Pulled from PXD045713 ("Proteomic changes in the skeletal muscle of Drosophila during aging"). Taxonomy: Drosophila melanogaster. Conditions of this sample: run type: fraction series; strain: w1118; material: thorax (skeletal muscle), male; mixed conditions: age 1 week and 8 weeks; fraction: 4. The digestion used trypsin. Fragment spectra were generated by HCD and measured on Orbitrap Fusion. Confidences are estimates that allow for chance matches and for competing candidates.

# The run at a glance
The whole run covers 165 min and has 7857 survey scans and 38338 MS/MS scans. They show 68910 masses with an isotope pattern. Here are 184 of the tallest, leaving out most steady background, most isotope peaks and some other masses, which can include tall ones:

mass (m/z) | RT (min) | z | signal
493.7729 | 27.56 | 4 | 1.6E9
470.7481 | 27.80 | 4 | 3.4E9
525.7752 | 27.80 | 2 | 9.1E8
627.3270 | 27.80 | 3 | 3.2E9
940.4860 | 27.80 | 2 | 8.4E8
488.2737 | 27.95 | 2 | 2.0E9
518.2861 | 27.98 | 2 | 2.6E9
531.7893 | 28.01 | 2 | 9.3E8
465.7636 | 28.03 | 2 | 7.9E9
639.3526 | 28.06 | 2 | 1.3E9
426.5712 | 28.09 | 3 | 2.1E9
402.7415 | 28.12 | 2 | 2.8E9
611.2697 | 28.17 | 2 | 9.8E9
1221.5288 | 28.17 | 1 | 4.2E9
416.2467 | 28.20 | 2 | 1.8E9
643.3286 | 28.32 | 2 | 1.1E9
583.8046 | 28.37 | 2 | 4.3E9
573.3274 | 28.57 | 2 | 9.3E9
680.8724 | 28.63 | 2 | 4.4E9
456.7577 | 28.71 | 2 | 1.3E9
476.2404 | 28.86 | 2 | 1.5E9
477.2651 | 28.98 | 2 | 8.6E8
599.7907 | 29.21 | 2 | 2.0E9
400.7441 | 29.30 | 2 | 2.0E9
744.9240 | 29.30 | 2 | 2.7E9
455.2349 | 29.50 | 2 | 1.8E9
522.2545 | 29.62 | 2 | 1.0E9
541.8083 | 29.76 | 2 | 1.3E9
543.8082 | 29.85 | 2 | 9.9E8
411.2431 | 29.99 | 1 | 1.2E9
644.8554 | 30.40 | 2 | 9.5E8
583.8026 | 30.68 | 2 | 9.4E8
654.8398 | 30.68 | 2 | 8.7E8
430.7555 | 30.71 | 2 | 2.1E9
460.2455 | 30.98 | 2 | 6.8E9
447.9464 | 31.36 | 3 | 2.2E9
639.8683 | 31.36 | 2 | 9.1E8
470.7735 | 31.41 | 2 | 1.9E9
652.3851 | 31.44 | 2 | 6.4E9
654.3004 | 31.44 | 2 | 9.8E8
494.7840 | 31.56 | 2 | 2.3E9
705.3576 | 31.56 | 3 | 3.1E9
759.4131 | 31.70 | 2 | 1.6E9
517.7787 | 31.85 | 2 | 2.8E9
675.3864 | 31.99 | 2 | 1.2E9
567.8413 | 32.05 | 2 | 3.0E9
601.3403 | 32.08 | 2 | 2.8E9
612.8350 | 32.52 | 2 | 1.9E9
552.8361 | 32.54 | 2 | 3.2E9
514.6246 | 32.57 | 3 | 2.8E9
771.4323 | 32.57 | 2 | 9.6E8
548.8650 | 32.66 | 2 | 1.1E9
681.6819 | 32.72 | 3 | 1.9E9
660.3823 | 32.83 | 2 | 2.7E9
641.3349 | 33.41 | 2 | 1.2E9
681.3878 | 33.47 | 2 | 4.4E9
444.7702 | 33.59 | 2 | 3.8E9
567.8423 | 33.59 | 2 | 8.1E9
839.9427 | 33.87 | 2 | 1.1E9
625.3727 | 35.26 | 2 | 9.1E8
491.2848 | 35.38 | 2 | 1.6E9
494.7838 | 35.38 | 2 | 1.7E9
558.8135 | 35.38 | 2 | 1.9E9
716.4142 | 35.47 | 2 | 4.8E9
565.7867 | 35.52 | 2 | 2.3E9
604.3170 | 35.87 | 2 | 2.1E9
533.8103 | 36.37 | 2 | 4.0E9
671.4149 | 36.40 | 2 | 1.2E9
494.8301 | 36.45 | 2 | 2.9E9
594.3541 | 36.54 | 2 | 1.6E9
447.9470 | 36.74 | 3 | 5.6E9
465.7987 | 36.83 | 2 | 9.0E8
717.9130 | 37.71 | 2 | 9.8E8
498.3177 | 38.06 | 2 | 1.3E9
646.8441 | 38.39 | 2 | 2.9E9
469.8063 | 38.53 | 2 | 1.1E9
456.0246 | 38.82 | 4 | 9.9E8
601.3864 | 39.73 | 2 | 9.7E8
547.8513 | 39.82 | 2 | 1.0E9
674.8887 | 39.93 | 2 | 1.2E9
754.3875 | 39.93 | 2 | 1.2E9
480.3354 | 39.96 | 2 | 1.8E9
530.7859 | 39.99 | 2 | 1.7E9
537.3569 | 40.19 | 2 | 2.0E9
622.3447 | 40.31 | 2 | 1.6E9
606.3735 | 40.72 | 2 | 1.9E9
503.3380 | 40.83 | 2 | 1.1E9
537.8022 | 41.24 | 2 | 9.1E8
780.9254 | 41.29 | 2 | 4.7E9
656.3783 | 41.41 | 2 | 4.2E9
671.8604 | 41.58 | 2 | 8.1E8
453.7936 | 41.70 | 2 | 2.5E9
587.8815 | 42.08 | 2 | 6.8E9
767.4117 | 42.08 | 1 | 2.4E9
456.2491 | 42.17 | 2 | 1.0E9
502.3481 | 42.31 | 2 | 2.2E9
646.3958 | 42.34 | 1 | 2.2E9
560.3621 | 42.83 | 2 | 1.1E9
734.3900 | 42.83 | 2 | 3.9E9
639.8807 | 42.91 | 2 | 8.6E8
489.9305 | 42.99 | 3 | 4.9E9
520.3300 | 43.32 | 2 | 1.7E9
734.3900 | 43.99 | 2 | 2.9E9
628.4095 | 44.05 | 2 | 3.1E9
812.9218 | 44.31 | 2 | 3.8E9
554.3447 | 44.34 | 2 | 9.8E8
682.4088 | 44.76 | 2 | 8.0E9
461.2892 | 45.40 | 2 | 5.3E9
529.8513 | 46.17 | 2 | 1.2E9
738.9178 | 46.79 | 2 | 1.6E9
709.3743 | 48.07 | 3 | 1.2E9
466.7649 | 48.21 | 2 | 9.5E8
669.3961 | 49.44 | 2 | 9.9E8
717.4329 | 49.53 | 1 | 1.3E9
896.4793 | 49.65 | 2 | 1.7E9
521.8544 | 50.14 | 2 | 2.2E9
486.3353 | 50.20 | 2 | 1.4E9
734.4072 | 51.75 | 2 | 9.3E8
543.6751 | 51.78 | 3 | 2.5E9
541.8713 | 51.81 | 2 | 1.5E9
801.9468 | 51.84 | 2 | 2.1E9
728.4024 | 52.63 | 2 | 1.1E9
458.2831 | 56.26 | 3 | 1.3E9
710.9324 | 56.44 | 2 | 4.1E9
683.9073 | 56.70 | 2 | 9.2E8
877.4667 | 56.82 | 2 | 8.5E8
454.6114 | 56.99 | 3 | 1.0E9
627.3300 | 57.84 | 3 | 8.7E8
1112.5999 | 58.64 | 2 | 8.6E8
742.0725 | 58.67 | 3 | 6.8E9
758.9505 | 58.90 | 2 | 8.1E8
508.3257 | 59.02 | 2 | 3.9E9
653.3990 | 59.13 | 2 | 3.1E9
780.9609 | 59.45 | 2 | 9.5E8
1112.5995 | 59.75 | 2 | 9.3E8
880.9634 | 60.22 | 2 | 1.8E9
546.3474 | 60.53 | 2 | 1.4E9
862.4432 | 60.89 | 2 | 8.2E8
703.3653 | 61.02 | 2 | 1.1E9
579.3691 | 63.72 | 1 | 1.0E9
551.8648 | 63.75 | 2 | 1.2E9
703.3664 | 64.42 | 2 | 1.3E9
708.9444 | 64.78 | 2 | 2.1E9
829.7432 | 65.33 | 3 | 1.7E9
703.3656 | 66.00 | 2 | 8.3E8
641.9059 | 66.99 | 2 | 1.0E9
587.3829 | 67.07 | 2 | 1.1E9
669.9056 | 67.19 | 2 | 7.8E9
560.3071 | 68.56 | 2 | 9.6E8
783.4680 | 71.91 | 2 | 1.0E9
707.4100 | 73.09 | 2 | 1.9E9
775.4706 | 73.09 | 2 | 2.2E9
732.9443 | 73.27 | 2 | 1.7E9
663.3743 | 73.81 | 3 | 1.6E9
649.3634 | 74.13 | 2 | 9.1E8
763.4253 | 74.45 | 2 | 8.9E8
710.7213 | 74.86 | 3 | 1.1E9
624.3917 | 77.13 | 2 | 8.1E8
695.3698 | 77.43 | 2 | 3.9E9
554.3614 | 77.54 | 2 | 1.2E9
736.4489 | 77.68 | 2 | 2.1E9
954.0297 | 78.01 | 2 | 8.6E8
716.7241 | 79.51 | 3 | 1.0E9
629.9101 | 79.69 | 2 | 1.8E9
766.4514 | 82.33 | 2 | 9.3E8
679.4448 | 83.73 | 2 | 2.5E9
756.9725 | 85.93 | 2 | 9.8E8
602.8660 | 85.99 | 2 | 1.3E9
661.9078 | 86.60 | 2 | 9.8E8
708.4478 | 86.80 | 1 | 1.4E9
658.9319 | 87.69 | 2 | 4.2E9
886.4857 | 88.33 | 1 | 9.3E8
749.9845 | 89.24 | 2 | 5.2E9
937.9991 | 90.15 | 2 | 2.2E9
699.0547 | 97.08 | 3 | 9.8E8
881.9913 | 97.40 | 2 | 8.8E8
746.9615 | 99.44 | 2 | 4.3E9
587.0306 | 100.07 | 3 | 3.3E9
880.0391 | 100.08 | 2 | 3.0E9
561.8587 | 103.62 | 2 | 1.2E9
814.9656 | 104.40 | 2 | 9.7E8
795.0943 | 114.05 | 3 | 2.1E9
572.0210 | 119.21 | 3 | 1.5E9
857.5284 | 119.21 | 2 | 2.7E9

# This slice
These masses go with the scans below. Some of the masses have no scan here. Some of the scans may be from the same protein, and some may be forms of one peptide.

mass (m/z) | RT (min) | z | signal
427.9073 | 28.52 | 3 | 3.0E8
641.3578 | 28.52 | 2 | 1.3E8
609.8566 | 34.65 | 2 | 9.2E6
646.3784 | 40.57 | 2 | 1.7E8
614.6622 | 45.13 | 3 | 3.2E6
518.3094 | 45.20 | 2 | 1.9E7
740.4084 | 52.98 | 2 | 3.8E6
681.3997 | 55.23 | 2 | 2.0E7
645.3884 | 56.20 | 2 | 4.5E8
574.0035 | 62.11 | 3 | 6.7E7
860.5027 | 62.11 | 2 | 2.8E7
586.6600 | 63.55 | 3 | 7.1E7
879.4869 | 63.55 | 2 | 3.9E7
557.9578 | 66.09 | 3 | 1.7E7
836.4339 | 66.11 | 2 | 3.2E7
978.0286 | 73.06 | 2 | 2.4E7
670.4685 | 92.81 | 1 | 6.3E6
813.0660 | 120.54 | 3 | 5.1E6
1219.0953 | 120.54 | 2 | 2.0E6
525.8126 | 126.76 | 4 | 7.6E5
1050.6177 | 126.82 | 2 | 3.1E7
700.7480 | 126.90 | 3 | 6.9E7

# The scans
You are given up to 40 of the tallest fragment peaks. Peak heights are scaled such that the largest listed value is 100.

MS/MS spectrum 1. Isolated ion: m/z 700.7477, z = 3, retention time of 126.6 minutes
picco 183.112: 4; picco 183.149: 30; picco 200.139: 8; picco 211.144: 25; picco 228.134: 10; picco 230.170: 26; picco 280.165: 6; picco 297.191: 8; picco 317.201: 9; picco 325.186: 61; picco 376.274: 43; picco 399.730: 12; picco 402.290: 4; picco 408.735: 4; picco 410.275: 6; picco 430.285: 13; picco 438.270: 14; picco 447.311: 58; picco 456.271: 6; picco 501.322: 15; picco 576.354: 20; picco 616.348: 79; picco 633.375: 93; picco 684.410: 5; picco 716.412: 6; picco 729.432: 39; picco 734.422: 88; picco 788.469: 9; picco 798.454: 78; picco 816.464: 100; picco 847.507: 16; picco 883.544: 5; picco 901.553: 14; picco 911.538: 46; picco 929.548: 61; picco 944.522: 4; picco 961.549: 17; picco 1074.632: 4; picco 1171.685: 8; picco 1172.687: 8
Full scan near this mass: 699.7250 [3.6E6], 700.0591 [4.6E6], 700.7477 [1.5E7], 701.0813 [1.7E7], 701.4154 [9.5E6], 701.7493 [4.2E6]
Fragment matches: internal LP-CO (183.149), internal LN-CO (200.139), internal LP (211.144), internal LN (228.134), intact tag (230.170), y3-NH3++ (280.165), b1+ (317.201), internal PLN (325.186), y1+ (376.274), a2+ (402.290), b2+ (430.285), internal LPLN (438.270), y2+ (447.311), b3+ (501.322), y3+ (576.354), b4+ (616.348), y4+ (633.375), y5-H2O+ (716.412), b5+ (729.432), y5+ (734.422), a6+ (788.469), b6-H2O+ (798.454), b6+ (816.464), y6+ (847.507), a7+ (901.553), b7-H2O+ (911.538), b7+ (929.548), y7-NH3+ (944.522), y7+ (961.549), y8+ (1074.632), y9+ (1171.685), y9+ 13C (1172.687)
Proposed sequence: (tmt)-SIADLSLPLNLTGEAK(tmt), 99%
From: Microtubule-associated protein futsch (futsch, Q9W596)

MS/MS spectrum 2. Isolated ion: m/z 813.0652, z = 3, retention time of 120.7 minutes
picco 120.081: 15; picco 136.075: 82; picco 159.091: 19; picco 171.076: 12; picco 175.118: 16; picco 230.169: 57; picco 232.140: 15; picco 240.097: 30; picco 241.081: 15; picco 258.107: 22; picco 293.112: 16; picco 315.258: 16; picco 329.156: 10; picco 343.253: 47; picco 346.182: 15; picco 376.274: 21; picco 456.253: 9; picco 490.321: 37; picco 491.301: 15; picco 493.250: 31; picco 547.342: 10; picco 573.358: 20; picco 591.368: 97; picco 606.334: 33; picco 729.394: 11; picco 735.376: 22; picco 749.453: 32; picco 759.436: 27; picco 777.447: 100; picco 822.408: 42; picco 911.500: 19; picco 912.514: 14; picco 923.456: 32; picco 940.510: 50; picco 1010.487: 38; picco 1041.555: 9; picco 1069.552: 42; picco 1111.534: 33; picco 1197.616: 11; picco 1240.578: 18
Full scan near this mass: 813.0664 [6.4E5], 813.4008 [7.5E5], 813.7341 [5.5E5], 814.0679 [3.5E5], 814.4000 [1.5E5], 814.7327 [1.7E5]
Fragment matches: imm. F (120.081), imm. Y (136.075), imm. W (159.091), y1+ (175.118), intact tag (230.169), y2+ (232.140), internal EQ-H2O (240.097), internal EQ (258.107), internal YE (293.112), a1+ (315.258), y3-NH3+ (329.156), b1+ (343.253), y3+ (346.182), b2+ (490.321), y4+ (493.250), b3-H2O+ (573.358), b3+ (591.368), y5+ (606.334), y6+ (735.376), a4+ (749.453), b4-H2O+ (759.436), b4+ (777.447), y7+ (822.408), a5+ (912.514), y8+ (923.456), b5+ (940.510), y9+ (1010.487), a6+ (1041.555), b6+ (1069.552), y10+ (1111.534), b7+ (1197.616), y11+ (1240.578)
Proposed sequence: (tmt)-IFTWYEQETSTSELFNGR, 99%
From: Protein borderless (bdl, Q9U4G1)

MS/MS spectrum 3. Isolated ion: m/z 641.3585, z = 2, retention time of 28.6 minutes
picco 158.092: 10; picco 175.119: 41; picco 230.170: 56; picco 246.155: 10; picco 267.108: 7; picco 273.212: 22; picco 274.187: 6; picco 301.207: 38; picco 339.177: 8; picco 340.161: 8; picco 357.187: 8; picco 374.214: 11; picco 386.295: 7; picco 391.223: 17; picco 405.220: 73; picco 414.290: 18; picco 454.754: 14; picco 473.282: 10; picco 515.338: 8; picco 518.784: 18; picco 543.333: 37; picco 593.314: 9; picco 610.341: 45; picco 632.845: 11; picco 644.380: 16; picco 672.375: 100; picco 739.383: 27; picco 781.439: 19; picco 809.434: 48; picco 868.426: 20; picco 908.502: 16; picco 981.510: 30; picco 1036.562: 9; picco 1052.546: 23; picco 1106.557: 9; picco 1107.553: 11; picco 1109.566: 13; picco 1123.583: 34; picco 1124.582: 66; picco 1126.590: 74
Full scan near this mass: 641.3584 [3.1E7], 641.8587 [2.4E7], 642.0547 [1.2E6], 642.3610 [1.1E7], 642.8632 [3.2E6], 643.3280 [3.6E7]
Fragment matches: y1-NH3+ (158.092), y1+ (175.119), intact tag (230.170), y2+ (246.155), internal EH (267.108), a1+ (273.212), b1+ (301.207), y3-NH3+ (357.187), y3+ (374.214), a2+ (386.295), b5++ (405.220), b2+ (414.290), b6++ (454.754), y4+ (473.282), a3+ (515.338), b7++ (518.784), b3+ (543.333), y5-NH3+ (593.314), y5+ (610.341), p-NH3++ (632.845), a4+ (644.380), b4+ (672.375), y6+ (739.383), a5+ (781.439), b5+ (809.434), y7+ (868.426), b6+ (908.502), y8+ (981.510), b7+ (1036.562)
Proposed sequence: (tmt)-ALEEHVQAR, 99%
From: Microtubule-associated protein futsch (futsch, Q9W596)

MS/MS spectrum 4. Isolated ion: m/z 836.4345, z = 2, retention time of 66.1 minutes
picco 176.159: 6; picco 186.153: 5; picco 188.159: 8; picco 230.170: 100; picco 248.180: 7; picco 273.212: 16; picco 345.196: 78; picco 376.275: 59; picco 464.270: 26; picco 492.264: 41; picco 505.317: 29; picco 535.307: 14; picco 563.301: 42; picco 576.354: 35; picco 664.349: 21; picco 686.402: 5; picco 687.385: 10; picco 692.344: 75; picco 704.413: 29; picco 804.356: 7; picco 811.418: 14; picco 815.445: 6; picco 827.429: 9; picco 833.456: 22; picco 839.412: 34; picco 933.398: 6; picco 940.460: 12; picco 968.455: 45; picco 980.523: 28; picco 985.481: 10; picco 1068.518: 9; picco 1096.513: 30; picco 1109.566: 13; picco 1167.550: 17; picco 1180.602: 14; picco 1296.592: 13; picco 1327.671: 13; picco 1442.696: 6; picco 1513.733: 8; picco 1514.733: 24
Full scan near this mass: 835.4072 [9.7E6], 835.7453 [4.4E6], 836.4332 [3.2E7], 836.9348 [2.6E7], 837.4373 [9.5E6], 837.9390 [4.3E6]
Fragment matches: intact tag (230.170), b1+ (345.196), y1+ (376.275), a2+ (464.270), b2+ (492.264), y2+ (505.317), a3+ (535.307), b3+ (563.301), y3+ (576.354), a4+ (664.349), y4-H2O+ (686.402), y4-NH3+ (687.385), b4+ (692.344), y4+ (704.413), a5+ (811.418), y5-H2O+ (815.445), p-H2O++ (827.429), y5+ (833.456), b5+ (839.412), a6+ (940.460), b6+ (968.455), y6+ (980.523), a7+ (1068.518), b7+ (1096.513), y7+ (1109.566), b8+ (1167.550), y8+ (1180.602), b9+ (1296.592), y9+ (1327.671)
Proposed sequence: (tmt)-DFAEFEQAEK(tmt), 99%
From: Microtubule-associated protein futsch (futsch, Q9W596)

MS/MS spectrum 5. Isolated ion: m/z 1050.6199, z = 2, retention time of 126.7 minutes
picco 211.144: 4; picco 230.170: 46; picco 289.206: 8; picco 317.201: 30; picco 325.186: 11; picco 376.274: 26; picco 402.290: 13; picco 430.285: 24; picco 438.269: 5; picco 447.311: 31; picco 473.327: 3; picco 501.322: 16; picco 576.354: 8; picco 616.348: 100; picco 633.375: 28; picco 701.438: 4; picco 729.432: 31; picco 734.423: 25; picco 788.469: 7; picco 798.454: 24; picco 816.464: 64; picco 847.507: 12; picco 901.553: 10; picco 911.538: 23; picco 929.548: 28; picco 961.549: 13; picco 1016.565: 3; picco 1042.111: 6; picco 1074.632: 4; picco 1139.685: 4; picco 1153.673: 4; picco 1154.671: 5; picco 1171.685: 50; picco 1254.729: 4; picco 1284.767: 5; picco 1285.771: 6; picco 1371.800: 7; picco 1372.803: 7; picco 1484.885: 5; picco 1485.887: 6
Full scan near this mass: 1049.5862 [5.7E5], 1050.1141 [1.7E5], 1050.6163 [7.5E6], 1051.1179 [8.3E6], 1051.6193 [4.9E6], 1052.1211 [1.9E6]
The same neutral mass as scan 1, in a different charge state and at about the same time. Recurring here: that scan's y2+, y3+, y4+, y5+, y6+, y7+, y8+ and y9+.
Fragment matches: internal LP (211.144), intact tag (230.170), a1+ (289.206), b1+ (317.201), internal PLN (325.186), y1+ (376.274), a2+ (402.290), b2+ (430.285), internal LPLN (438.269), y2+ (447.311), a3+ (473.327), b3+ (501.322), y3+ (576.354), b4+ (616.348), y4+ (633.375), a5+ (701.438), b5+ (729.432), y5+ (734.423), a6+ (788.469), b6-H2O+ (798.454), b6+ (816.464), y6+ (847.507), a7+ (901.553), b7-H2O+ (911.538), b7+ (929.548), y7+ (961.549), p-NH3++ (1042.111), y8+ (1074.632), b9+ (1139.685), y9-H2O+ (1153.673), y9-H2O+ 13C (1154.671), y9+ (1171.685), y10+ (1284.767), y10+ 13C (1285.771), y11+ (1371.800), y11+ 13C (1372.803), y12+ (1484.885), y12+ 13C (1485.887)
Proposed sequence: (tmt)-SIADLSLPLNLTGEAK(tmt), 99%
From: Microtubule-associated protein futsch (futsch, Q9W596)

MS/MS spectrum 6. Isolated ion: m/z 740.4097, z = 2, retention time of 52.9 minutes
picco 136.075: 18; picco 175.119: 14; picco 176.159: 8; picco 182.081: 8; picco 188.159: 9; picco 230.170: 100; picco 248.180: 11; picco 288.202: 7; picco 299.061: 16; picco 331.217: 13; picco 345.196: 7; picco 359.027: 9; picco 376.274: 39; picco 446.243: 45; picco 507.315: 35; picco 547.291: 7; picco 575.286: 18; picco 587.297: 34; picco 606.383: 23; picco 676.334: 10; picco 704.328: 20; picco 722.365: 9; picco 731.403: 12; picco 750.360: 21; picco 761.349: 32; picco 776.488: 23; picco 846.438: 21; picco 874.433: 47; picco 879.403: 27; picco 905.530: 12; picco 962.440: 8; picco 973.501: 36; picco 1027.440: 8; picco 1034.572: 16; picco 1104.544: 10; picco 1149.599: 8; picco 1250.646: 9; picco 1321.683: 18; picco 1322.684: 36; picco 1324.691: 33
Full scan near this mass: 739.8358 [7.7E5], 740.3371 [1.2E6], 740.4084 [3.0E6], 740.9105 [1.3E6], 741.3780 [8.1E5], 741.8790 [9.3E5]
Fragment matches: intact tag (230.170), b1+ (331.217), y1+ (376.274), b2+ (446.243), y2+ (507.315), a3+ (547.291), b3+ (575.286), y3+ (606.383), a4+ (676.334), b4+ (704.328), p-H2O++ (731.403), b5+ (761.349), y5+ (776.488), a6+ (846.438), b6+ (874.433), y6+ (905.530), b7+ (973.501), y7+ (1034.572), b8+ (1104.544), y8+ (1149.599)
Proposed sequence: (tmt)-TDEEGLVMK(tmt), 99%
From: Pre-mRNA-splicing factor syf1 homolog (fand, A1Z9G2)

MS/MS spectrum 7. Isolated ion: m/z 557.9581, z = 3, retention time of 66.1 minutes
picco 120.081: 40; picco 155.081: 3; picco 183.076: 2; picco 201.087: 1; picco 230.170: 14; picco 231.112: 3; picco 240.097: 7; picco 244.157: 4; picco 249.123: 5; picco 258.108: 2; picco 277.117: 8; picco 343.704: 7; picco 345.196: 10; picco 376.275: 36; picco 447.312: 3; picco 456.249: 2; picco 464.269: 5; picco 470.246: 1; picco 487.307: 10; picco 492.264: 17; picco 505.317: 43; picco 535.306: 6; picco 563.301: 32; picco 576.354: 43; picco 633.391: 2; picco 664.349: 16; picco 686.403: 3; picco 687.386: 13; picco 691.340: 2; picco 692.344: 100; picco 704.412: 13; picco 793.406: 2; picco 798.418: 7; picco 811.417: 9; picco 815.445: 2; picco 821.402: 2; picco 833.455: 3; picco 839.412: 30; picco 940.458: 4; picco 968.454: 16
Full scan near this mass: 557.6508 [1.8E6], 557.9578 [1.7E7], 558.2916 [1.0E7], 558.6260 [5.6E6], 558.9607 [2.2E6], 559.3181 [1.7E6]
Same neutral mass as scan 4, at another charge and at about the same time. Shared peaks include that scan's b4+, b5+, b6+, y1+, y2+, y3+, y4+ and y5+.
Fragment matches: imm. F (120.081), internal AE-H2O (183.076), internal AE (201.087), intact tag (230.170), internal EQ-H2O (240.097), y2-H2O++ (244.157), internal EF-CO (249.123), internal EQ (258.108), internal EF (277.117), y4-H2O++ (343.704), b1+ (345.196), y1+ (376.275), a2+ (464.269), y2-H2O+ (487.307), b2+ (492.264), y2+ (505.317), a3+ (535.306), b3+ (563.301), y3+ (576.354), a4+ (664.349), y4-H2O+ (686.403), y4-NH3+ (687.386), b4+ (692.344), y4+ (704.412), a5+ (811.417), y5-H2O+ (815.445), b5-H2O+ (821.402), y5+ (833.455), b5+ (839.412), a6+ (940.458), b6+ (968.454)
Proposed sequence: (tmt)-DFAEFEQAEK(tmt), 99%
From: Microtubule-associated protein futsch (futsch, Q9W596)

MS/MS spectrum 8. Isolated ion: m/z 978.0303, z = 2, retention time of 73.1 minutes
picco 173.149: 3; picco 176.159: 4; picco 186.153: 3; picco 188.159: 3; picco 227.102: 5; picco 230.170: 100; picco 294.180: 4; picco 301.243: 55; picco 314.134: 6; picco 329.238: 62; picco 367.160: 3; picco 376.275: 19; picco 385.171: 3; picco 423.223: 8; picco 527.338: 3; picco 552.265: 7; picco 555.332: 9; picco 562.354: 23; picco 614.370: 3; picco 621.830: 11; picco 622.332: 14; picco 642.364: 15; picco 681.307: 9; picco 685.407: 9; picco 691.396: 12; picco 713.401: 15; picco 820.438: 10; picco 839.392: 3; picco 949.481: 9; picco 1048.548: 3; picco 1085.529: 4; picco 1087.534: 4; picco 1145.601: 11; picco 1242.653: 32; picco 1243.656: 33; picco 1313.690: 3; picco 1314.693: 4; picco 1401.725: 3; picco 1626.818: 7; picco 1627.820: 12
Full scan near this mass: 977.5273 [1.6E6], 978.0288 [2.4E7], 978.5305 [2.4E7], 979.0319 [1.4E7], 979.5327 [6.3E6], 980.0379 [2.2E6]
Fragment matches: internal PE (227.102), intact tag (230.170), internal PPV (294.180), a1+ (301.243), internal PES (314.134), b1+ (329.238), y1+ (376.275), internal PESA (385.171), internal PPVE (423.223), a3+ (527.338), internal PPVEE (552.265), b3+ (555.332), y2+ (562.354), a4+ (614.370), y8++ (621.830), y8++ 13C (622.332), b4+ (642.364), internal PPVEEE (681.307), a5+ (685.407), y3+ (691.396), b5+ (713.401), y4+ (820.438), y5+ (949.481), y6+ (1048.548), y7+ (1145.601), y8+ (1242.653), y8+ 13C (1243.656), y9+ (1313.690), y9+ 13C (1314.693), y12+ (1626.818), y12+ 13C (1627.820)
Proposed sequence: (tmt)-VPESAPPVEEEWK(tmt), 99%
From: Protein CDV3 homolog (CG3760, Q8MMC4)

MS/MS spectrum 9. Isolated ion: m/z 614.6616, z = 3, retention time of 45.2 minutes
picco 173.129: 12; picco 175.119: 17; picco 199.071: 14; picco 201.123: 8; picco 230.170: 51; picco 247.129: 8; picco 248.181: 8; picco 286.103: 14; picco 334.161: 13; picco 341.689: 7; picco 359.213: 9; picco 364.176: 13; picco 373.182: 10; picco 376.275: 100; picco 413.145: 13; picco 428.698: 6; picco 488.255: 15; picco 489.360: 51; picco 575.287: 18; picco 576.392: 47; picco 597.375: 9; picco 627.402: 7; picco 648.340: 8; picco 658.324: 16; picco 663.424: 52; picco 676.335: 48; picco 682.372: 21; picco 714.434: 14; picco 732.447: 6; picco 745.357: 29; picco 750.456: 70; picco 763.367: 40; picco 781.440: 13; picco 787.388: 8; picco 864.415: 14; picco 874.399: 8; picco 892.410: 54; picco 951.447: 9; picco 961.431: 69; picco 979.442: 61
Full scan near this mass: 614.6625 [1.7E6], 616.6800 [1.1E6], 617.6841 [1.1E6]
Fragment matches: internal SL-CO (173.129), internal SL (201.123), intact tag (230.170), b1+ (359.213), y1+ (376.275), b2+ (488.255), y2+ (489.360), b3+ (575.287), y3+ (576.392), a4+ (648.340), b4-H2O+ (658.324), y4+ (663.424), b4+ (676.335), y5-H2O+ (732.447), b5-H2O+ (745.357), y5+ (750.456), b5+ (763.367), a6+ (864.415), b6-H2O+ (874.399), b6+ (892.410), a7+ (951.447), b7-H2O+ (961.431), b7+ (979.442)
Proposed sequence: (tmt)-EESTSESLSSSLK(tmt), 99%
From: Microtubule-associated protein futsch (futsch, Q9W596)

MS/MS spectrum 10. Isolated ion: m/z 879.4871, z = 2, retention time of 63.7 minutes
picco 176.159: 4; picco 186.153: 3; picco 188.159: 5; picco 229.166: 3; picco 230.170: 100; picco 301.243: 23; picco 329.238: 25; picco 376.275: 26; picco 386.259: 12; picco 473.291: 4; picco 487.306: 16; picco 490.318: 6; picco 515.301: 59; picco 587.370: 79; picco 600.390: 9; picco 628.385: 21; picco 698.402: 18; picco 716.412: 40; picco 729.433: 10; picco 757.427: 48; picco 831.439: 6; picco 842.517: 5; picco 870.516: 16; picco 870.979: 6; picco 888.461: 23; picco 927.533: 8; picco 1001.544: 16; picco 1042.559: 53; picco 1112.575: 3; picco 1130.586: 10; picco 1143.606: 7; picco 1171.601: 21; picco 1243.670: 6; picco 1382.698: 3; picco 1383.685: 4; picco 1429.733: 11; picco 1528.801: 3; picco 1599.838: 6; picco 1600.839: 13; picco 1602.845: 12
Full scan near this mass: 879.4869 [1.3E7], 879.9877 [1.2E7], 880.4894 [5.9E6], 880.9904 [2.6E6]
Fragment matches: intact tag (230.170), a1+ (301.243), b1+ (329.238), y1+ (376.275), b2+ (386.259), y2-NH3+ (473.291), a3+ (487.306), y2+ (490.318), b3+ (515.301), y3+ (587.370), a4+ (600.390), b4+ (628.385), y4-H2O+ (698.402), y4+ (716.412), a5+ (729.433), b5+ (757.427), y5+ (831.439), a6+ (842.517), b6+ (870.516), p-NH3++ (870.979), y6+ (888.461), b7+ (927.533), y7+ (1001.544), b8+ (1042.559), y8-H2O+ (1112.575), y8+ (1130.586), a9+ (1143.606), b9+ (1171.601), y9+ (1243.670), b11+ (1382.698), y11+ (1429.733)
Proposed sequence: (tmt)-VGEIELGDEPNK(tmt), 99%
From: Microtubule-associated protein futsch (futsch, Q9W596)

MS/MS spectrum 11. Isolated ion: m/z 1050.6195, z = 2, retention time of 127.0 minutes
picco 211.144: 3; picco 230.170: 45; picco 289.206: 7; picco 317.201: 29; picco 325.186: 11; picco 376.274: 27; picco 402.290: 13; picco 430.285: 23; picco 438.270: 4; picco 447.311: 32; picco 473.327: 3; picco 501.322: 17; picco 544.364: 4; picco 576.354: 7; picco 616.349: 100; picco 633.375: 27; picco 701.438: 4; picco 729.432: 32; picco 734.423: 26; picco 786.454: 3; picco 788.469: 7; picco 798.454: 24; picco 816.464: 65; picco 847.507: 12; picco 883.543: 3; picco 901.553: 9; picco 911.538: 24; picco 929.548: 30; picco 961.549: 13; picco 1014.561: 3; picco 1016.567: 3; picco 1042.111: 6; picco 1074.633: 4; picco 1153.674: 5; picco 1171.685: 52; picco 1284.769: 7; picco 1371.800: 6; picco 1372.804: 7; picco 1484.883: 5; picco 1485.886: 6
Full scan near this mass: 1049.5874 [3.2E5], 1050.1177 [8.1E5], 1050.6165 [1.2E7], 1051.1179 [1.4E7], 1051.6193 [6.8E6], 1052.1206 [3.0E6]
Same precursor as scan 5 and at about the same time. Recurring here: scan 5's y5+, y6+, y7+, y8+, y9+, y10+, y11+ and y12+.
Fragment matches: internal LP (211.144), intact tag (230.170), a1+ (289.206), b1+ (317.201), internal PLN (325.186), y1+ (376.274), a2+ (402.290), b2+ (430.285), internal LPLN (438.270), y2+ (447.311), a3+ (473.327), b3+ (501.322), y3+ (576.354), b4+ (616.349), y4+ (633.375), a5+ (701.438), b5+ (729.432), y5+ (734.423), a6+ (788.469), b6-H2O+ (798.454), b6+ (816.464), y6+ (847.507), a7+ (901.553), b7-H2O+ (911.538), b7+ (929.548), y7+ (961.549), p-NH3++ (1042.111), y8+ (1074.633), y9-H2O+ (1153.674), y9+ (1171.685), y10+ (1284.769), y11+ (1371.800), y11+ 13C (1372.804), y12+ (1484.883), y12+ 13C (1485.886)
Proposed sequence: (tmt)-SIADLSLPLNLTGEAK(tmt), 99%
From: Microtubule-associated protein futsch (futsch, Q9W596)

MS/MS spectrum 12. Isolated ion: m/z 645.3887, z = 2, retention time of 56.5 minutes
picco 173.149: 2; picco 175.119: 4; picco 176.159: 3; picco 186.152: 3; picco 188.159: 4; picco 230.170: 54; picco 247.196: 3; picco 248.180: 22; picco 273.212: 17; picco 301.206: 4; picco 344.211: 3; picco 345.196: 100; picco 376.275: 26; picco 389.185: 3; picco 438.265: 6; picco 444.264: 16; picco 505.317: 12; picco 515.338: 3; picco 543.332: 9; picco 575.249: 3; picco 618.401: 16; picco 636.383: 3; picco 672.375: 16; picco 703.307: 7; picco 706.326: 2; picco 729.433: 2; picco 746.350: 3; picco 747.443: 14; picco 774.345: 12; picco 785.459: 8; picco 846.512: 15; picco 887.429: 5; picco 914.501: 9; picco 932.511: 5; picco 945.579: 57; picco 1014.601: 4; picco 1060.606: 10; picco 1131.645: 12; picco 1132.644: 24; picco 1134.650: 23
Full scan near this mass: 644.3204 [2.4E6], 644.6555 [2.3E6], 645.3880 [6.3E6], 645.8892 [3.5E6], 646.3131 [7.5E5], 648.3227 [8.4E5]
Fragment matches: intact tag (230.170), b1+ (345.196), y1+ (376.275), b2+ (444.264), y2+ (505.317), a3+ (515.338), b3+ (543.332), y3+ (618.401), p-H2O++ (636.383), b4+ (672.375), y4-H2O+ (729.433), y4+ (747.443), b5+ (785.459), y5+ (846.512), b6+ (914.501), y6+ (945.579)
Proposed sequence: (tmt)-DVVELEK(tmt), 50%; alternatively (tmt)-DVVEIEK(tmt), 50%
From: Microtubule-associated protein futsch (futsch, Q9W596) (or a close relative)

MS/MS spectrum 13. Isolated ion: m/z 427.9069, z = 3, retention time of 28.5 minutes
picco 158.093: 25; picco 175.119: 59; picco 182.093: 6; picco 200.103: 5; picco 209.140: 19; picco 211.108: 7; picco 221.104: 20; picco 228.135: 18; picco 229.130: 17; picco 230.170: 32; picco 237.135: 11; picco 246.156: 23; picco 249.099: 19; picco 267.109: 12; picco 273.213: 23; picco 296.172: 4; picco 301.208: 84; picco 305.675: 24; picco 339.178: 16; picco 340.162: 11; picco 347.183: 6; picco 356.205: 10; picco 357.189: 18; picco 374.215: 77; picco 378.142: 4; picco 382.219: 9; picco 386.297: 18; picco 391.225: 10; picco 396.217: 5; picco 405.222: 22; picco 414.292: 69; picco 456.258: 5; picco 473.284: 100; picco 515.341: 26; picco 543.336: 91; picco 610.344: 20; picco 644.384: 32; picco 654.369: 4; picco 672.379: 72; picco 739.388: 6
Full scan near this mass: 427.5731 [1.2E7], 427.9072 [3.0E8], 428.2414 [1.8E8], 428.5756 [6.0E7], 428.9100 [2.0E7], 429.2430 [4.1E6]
The same neutral mass as scan 3, at another charge and at about the same time. Recurring here: that scan's b4+, b5++, y1+, y2+, y3+, y4+, y5+ and y6+.
Fragment matches: y1-NH3+ (158.093), y1+ (175.119), internal QA (200.103), internal HV-CO (209.140), internal VQ (228.135), y2-NH3+ (229.130), intact tag (230.170), internal HV (237.135), y2+ (246.156), internal EH-H2O (249.099), internal EH (267.109), a1+ (273.213), b1+ (301.208), y5++ (305.675), y3-H2O+ (356.205), y3-NH3+ (357.189), y3+ (374.215), a2+ (386.297), b5-H2O++ (396.217), b5++ (405.222), b2+ (414.292), y4-NH3+ (456.258), y4+ (473.284), a3+ (515.341), b3+ (543.336), y5+ (610.344), a4+ (644.384), b4-H2O+ (654.369), b4+ (672.379), y6+ (739.388)
Proposed sequence: (tmt)-ALEEHVQAR, 99%
From: Microtubule-associated protein futsch (futsch, Q9W596)

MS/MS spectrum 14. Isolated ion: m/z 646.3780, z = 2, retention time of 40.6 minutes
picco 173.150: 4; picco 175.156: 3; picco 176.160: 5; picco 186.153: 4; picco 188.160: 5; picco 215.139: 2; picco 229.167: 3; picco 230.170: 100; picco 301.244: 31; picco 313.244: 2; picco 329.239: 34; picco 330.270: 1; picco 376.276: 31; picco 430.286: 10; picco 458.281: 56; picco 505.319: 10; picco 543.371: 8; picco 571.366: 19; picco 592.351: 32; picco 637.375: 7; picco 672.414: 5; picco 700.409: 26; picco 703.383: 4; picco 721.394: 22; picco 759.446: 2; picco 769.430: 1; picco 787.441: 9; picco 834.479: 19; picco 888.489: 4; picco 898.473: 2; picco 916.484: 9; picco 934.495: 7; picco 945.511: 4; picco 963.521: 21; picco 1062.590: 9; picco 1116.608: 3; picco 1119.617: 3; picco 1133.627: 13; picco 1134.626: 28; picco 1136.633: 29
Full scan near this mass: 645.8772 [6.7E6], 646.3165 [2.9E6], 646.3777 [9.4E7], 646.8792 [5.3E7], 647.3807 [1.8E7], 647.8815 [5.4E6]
Fragment matches: intact tag (230.170), a1+ (301.244), b1+ (329.239), y1+ (376.276), a2+ (430.286), b2+ (458.281), y2+ (505.319), a3+ (543.371), b3+ (571.366), y3+ (592.351), p-H2O++ (637.375), a4+ (672.414), b4+ (700.409), y4-H2O+ (703.383), y4+ (721.394), a5+ (759.446), b5-H2O+ (769.430), b5+ (787.441), y5+ (834.479), a6+ (888.489), b6-H2O+ (898.473), b6+ (916.484), y6-H2O+ (945.511), y6+ (963.521)
Proposed sequence: (tmt)-VEIESEK(tmt), 99%
From: Microtubule-associated protein futsch (futsch, Q9W596)

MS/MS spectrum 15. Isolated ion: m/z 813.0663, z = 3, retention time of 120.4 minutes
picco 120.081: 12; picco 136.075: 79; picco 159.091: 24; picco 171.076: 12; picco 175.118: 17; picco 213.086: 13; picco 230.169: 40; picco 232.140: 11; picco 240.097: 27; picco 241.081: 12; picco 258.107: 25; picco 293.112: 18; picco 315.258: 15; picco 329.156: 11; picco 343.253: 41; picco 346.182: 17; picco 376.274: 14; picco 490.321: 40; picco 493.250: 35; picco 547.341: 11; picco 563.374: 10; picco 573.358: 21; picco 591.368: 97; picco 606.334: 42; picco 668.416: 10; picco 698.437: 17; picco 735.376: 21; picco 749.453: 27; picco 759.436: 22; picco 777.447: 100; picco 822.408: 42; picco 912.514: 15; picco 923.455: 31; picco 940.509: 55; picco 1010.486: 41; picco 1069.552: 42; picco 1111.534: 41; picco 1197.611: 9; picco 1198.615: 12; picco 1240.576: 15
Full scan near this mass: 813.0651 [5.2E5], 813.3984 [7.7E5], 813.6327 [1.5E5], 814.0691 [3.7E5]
Same precursor as scan 2 and at about the same time. Recurring here: scan 2's y4+, y5+, y6+, y7+, y8+, y9+, y10+ and y11+.
Fragment matches: imm. F (120.081), imm. Y (136.075), imm. W (159.091), y1+ (175.118), intact tag (230.169), y2+ (232.140), internal EQ-H2O (240.097), internal EQ (258.107), internal YE (293.112), a1+ (315.258), y3-NH3+ (329.156), b1+ (343.253), y3+ (346.182), b2+ (490.321), y4+ (493.250), a3+ (563.374), b3-H2O+ (573.358), b3+ (591.368), y5+ (606.334), y6+ (735.376), a4+ (749.453), b4-H2O+ (759.436), b4+ (777.447), y7+ (822.408), a5+ (912.514), y8+ (923.455), b5+ (940.509), y9+ (1010.486), b6+ (1069.552), y10+ (1111.534), b7+ (1197.611), b7+ 13C (1198.615), y11+ (1240.576)
Proposed sequence: (tmt)-IFTWYEQETSTSELFNGR, 99%
From: Protein borderless (bdl, Q9U4G1)

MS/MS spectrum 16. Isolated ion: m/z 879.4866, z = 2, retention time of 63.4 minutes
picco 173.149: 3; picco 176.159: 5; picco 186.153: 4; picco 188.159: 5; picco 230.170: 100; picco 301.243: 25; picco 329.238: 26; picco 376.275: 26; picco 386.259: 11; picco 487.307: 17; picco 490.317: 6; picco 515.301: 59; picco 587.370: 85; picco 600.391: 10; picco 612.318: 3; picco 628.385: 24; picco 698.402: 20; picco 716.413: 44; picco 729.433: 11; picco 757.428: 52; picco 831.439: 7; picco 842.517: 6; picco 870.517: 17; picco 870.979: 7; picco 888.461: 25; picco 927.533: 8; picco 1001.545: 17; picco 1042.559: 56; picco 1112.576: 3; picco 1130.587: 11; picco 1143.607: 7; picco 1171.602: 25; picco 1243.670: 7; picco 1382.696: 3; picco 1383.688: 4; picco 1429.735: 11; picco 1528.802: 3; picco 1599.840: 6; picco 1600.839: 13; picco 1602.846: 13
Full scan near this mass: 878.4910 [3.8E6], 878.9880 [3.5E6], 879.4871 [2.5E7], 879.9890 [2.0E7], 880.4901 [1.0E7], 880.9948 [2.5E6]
Same precursor as scan 10 and at about the same time. The peaks in common include scan 10's y3+, y4+, y5+, y6+, y7+, y8+, y9+ and y11+.
Fragment matches: intact tag (230.170), a1+ (301.243), b1+ (329.238), y1+ (376.275), b2+ (386.259), a3+ (487.307), y2+ (490.317), b3+ (515.301), y3+ (587.370), a4+ (600.391), b4+ (628.385), y4-H2O+ (698.402), y4+ (716.413), a5+ (729.433), b5+ (757.428), y5+ (831.439), a6+ (842.517), b6+ (870.517), p-NH3++ (870.979), y6+ (888.461), b7+ (927.533), y7+ (1001.545), b8+ (1042.559), y8-H2O+ (1112.576), y8+ (1130.587), a9+ (1143.607), b9+ (1171.602), y9+ (1243.670), b11+ (1382.696), b11+ 13C (1383.688), y11+ (1429.735)
Proposed sequence: (tmt)-VGEIELGDEPNK(tmt), 99%
From: Microtubule-associated protein futsch (futsch, Q9W596)

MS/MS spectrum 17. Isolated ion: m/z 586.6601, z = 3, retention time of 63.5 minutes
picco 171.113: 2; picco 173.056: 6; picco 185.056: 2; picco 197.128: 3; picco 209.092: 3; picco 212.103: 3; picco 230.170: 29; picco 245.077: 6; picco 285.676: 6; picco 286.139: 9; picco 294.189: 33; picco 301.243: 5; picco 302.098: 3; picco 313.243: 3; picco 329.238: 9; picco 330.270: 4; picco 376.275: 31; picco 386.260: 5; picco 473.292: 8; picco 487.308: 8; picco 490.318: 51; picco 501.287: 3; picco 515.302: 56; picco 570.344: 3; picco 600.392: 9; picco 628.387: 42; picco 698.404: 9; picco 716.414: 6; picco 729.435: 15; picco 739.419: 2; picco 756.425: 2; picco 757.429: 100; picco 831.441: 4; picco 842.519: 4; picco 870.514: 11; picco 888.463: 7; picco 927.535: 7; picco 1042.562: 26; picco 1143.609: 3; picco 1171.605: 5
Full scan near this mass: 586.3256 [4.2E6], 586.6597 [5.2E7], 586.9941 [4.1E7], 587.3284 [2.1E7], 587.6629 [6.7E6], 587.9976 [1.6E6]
The same neutral mass as scan 16, in a different charge state and at about the same time. Recurring here: scan 16's b7+, b8+, b9+, y1+, y2+, y4+, y5+ and y6+.
Fragment matches: internal LG (171.113), internal GD (173.056), internal PN (212.103), intact tag (230.170), internal DE (245.077), y3-NH3++ (285.676), internal LGD (286.139), y3++ (294.189), a1+ (301.243), internal GDE (302.098), b1+ (329.238), y1+ (376.275), b2+ (386.260), y2-NH3+ (473.292), a3+ (487.308), y2+ (490.318), b3+ (515.302), y3-NH3+ (570.344), a4+ (600.392), b4+ (628.387), y4-H2O+ (698.404), y4+ (716.414), a5+ (729.435), b5-H2O+ (739.419), b5+ (757.429), y5+ (831.441), a6+ (842.519), b6+ (870.514), y6+ (888.463), b7+ (927.535), b8+ (1042.562), a9+ (1143.609), b9+ (1171.605)
Proposed sequence: (tmt)-VGEIELGDEPNK(tmt), 99%
From: Microtubule-associated protein futsch (futsch, Q9W596)

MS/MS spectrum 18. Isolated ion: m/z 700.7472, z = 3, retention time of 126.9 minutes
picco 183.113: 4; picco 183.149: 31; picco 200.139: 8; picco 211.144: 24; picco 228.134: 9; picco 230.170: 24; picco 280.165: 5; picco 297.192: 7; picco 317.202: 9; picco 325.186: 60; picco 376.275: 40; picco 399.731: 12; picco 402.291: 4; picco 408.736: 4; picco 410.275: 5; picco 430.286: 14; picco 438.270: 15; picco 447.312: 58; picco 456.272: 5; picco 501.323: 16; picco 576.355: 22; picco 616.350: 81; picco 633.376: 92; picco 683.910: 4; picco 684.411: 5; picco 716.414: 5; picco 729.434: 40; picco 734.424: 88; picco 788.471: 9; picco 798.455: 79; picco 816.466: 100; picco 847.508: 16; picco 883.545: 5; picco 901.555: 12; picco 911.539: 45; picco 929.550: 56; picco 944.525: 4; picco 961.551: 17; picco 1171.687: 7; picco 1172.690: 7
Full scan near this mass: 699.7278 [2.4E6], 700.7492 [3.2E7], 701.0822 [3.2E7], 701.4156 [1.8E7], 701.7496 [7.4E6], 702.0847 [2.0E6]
The same precursor as scan 1 and at about the same time. Shared peaks include scan 1's y1+, y2+, y3+, y4+, y5+, y6+, y7+ and y9+.
Fragment matches: internal LP-CO (183.149), internal LN-CO (200.139), internal LP (211.144), internal LN (228.134), intact tag (230.170), y3-NH3++ (280.165), b1+ (317.202), internal PLN (325.186), y1+ (376.275), a2+ (402.291), b2+ (430.286), internal LPLN (438.270), y2+ (447.312), b3+ (501.323), y3+ (576.355), b4+ (616.350), y4+ (633.376), y5-H2O+ (716.414), b5+ (729.434), y5+ (734.424), a6+ (788.471), b6-H2O+ (798.455), b6+ (816.466), y6+ (847.508), a7+ (901.555), b7-H2O+ (911.539), b7+ (929.550), y7-NH3+ (944.525), y7+ (961.551), y9+ (1171.687), y9+ 13C (1172.690)
Proposed sequence: (tmt)-SIADLSLPLNLTGEAK(tmt), 99%
From: Microtubule-associated protein futsch (futsch, Q9W596)

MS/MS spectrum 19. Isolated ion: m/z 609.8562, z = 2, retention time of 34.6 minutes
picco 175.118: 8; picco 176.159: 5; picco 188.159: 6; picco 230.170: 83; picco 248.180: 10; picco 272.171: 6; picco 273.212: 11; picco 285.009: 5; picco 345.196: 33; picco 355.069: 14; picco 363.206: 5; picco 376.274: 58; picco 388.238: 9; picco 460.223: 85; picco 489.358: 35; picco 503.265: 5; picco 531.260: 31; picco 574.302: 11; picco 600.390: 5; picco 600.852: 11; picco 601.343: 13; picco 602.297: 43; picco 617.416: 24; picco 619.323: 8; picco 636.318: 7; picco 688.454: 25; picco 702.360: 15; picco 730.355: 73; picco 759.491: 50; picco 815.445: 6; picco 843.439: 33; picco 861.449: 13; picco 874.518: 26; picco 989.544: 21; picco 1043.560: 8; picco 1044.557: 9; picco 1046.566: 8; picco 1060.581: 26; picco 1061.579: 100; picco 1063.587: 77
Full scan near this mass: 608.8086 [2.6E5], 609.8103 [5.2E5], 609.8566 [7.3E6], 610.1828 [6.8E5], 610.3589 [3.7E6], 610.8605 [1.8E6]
Fragment matches: intact tag (230.170), b1+ (345.196), y1+ (376.274), b2+ (460.223), y2+ (489.358), a3+ (503.265), b3+ (531.260), a4+ (574.302), y3-NH3+ (600.390), p-H2O++ (600.852), p-NH3++ (601.343), b4+ (602.297), y3+ (617.416), y4+ (688.454), a5+ (702.360), b5+ (730.355), y5+ (759.491), a6+ (815.445), b6+ (843.439), y6+ (874.518)
Proposed sequence: (tmt)-DDAAQLK(tmt), 99%
From: Microtubule-associated protein futsch (futsch, Q9W596)

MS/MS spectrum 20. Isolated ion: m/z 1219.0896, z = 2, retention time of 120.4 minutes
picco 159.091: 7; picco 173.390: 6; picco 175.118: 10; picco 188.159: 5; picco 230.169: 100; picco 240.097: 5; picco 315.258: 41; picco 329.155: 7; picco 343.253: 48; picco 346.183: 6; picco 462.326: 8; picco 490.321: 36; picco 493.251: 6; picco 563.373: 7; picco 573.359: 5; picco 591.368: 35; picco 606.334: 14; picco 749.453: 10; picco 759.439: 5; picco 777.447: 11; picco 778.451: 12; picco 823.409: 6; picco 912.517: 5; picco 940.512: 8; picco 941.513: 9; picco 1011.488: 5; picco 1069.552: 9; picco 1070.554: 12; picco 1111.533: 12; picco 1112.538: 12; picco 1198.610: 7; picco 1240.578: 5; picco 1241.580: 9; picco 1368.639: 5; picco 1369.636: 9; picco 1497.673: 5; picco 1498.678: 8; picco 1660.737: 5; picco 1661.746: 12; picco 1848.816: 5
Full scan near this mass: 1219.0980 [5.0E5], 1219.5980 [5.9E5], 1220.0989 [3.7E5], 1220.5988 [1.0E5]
The same neutral mass as scan 2, at another charge and at about the same time. Recurring here: scan 2's b5+, b6+, y1+, y3+, y4+, y5+, y10+ and y11+.
Fragment matches: imm. W (159.091), y1+ (175.118), intact tag (230.169), a1+ (315.258), y3-NH3+ (329.155), b1+ (343.253), y3+ (346.183), a2+ (462.326), b2+ (490.321), y4+ (493.251), a3+ (563.373), b3-H2O+ (573.359), b3+ (591.368), y5+ (606.334), a4+ (749.453), b4-H2O+ (759.439), b4+ (777.447), a5+ (912.517), b5+ (940.512), b5+ 13C (941.513), b6+ (1069.552), y10+ (1111.533), y10+ 13C (1112.538), y11+ (1240.578), y12+ (1368.639), y12+ 13C (1369.636), y13+ (1497.673), y13+ 13C (1498.678), y14+ (1660.737)
Proposed sequence: (tmt)-IFTWYEQETSTSELFNGR, 99%
From: Protein borderless (bdl, Q9U4G1)

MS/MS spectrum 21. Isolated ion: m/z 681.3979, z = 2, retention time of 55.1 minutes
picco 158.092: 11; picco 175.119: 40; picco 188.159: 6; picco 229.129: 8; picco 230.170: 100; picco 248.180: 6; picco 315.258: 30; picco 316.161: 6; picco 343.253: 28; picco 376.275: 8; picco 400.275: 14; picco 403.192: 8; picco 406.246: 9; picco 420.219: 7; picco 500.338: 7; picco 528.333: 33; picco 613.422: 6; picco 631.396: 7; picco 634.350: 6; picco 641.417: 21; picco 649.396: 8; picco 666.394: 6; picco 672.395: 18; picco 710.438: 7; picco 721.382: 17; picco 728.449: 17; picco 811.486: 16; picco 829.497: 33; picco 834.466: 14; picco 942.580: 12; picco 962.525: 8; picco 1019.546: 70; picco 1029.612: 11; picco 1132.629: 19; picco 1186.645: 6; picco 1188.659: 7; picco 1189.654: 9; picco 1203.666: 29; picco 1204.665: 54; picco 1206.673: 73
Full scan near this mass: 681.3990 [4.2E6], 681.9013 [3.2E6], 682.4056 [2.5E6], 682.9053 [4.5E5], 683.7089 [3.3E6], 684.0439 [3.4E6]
Fragment matches: y1-NH3+ (158.092), y1+ (175.119), y2-NH3+ (229.129), intact tag (230.170), a1+ (315.258), y3-NH3+ (316.161), b1+ (343.253), b2+ (400.275), y4-NH3+ (403.192), y4+ (420.219), a3+ (500.338), b3+ (528.333), a4+ (613.422), y6+ (634.350), b4+ (641.417), p-H2O++ (672.395), b5-H2O+ (710.438), y7+ (721.382), b5+ (728.449), b6-H2O+ (811.486), b6+ (829.497), y8+ (834.466), b7+ (942.580), y9+ (962.525), y10+ (1019.546), b8+ (1029.612)
Proposed sequence: (tmt)-IGQLSTISSAR, 99%
From: Protein CDV3 homolog (CG3760, Q8MMC4)

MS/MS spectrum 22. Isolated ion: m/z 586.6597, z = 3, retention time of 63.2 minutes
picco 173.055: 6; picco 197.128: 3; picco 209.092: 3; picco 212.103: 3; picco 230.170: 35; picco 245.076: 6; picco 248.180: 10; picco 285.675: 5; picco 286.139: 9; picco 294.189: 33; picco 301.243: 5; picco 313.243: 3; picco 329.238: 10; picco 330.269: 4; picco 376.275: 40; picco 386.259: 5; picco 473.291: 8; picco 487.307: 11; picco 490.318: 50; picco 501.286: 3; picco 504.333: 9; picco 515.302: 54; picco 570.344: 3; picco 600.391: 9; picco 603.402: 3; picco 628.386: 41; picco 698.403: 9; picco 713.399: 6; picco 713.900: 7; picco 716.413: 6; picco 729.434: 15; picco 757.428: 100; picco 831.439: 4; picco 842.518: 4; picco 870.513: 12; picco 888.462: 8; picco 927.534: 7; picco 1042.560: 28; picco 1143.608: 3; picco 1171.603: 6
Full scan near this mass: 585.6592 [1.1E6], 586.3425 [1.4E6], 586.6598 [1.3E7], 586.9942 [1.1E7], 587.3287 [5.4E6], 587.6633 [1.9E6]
Same precursor as scan 17 and at about the same time. Recurring here: scan 17's b8+, b9+, y1+, y2+, y3++, y4+, y5+ and y6+.
Fragment matches: internal GD (173.055), internal PN (212.103), intact tag (230.170), internal DE (245.076), y3-NH3++ (285.675), internal LGD (286.139), y3++ (294.189), a1+ (301.243), b1+ (329.238), y1+ (376.275), b2+ (386.259), y2-NH3+ (473.291), a3+ (487.307), y2+ (490.318), b3+ (515.302), y3-NH3+ (570.344), a4+ (600.391), b4+ (628.386), y4-H2O+ (698.403), y4+ (716.413), a5+ (729.434), b5+ (757.428), y5+ (831.439), a6+ (842.518), b6+ (870.513), y6+ (888.462), b7+ (927.534), b8+ (1042.560), a9+ (1143.608), b9+ (1171.603)
Proposed sequence: (tmt)-VGEIELGDEPNK(tmt), 99%
From: Microtubule-associated protein futsch (futsch, Q9W596)

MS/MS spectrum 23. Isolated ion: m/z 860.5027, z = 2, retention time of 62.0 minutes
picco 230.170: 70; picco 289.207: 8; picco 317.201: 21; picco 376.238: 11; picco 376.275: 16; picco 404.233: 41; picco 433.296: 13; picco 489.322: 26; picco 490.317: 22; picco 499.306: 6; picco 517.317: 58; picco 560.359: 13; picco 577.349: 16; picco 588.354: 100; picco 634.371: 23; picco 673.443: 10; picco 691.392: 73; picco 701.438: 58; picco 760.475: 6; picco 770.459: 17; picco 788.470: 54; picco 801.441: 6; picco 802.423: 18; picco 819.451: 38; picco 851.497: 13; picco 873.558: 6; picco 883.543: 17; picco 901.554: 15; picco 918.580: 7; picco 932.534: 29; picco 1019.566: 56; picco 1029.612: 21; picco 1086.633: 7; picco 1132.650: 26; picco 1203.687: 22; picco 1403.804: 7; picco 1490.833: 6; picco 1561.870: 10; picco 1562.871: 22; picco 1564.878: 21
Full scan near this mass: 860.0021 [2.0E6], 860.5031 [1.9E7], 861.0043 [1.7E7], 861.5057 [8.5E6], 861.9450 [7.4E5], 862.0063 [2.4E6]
Fragment matches: intact tag (230.170), a1+ (289.207), b1+ (317.201), a2+ (376.238), y1+ (376.275), b2+ (404.233), y2+ (433.296), a3+ (489.322), y3+ (490.317), b3-H2O+ (499.306), b3+ (517.317), a4+ (560.359), y4+ (577.349), b4+ (588.354), y5+ (634.371), a5+ (673.443), y6+ (691.392), b5+ (701.438), a6+ (760.475), b6-H2O+ (770.459), b6+ (788.470), y7-H2O+ (801.441), y7-NH3+ (802.423), y7+ (819.451), p-H2O++ (851.497), a7+ (873.558), b7-H2O+ (883.543), b7+ (901.554), y8+ (932.534), y9+ (1019.566), b8+ (1029.612), b9+ (1086.633), y10+ (1132.650), y11+ (1203.687), y13+ (1403.804)
Proposed sequence: (tmt)-SSLALSLQGGSGGK(tmt), 99%
From: Microtubule-associated protein futsch (futsch, Q9W596)

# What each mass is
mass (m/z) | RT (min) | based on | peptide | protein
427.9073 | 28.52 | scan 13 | (tmt)-ALEEHVQAR | futsch
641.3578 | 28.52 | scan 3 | (tmt)-ALEEHVQAR | futsch
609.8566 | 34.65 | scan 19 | (tmt)-DDAAQLK(tmt) | futsch
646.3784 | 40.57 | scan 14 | (tmt)-VEIESEK(tmt) | futsch
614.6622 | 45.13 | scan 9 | (tmt)-EESTSESLSSSLK(tmt) | futsch
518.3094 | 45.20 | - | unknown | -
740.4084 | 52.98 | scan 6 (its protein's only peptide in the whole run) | (tmt)-TDEEGLVMK(tmt) | fand (rests on one peptide)
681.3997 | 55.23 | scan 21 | (tmt)-IGQLSTISSAR | CG3760
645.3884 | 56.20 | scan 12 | (tmt)-DVVELEK(tmt) (I or L uncertain) | futsch (or a close relative)
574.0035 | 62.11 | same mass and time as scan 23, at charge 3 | (tmt)-SSLALSLQGGSGGK(tmt) | futsch
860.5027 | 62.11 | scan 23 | (tmt)-SSLALSLQGGSGGK(tmt) | futsch
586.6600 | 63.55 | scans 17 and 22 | (tmt)-VGEIELGDEPNK(tmt) | futsch
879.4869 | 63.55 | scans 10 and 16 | (tmt)-VGEIELGDEPNK(tmt) | futsch
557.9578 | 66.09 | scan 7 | (tmt)-DFAEFEQAEK(tmt) | futsch
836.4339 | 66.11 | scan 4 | (tmt)-DFAEFEQAEK(tmt) | futsch
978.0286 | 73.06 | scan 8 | (tmt)-VPESAPPVEEEWK(tmt) | CG3760
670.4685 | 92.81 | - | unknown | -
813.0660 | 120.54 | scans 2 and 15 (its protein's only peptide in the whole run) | (tmt)-IFTWYEQETSTSELFNGR | bdl (rests on one peptide)
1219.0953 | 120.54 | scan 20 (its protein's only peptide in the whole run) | (tmt)-IFTWYEQETSTSELFNGR | bdl (rests on one peptide)
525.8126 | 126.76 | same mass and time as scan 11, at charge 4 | (tmt)-SIADLSLPLNLTGEAK(tmt) | futsch
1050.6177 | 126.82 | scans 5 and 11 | (tmt)-SIADLSLPLNLTGEAK(tmt) | futsch
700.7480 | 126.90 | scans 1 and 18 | (tmt)-SIADLSLPLNLTGEAK(tmt) | futsch

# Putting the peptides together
- Scans 1, 3, 4, 5, 7, 9, 10, 11, 12, 13, 14, 16, 17, 18, 19, 22 and 23: 9 peptides of Microtubule-associated protein futsch (futsch, Q9W596). These scans cover residues 1347-1358, 1846-1852, 2655-2668, 2767-2773, 2808-2817, 4160-4175, 4401-4407, 4563-4575 and 5214-5222 of its 5495 residues. 1 of the peptides could also come from a close relative.
- Scans 8 and 21: 2 peptides of Protein CDV3 homolog (CG3760, Q8MMC4). These scans cover residues 66-78 and 93-103 of its 271 residues.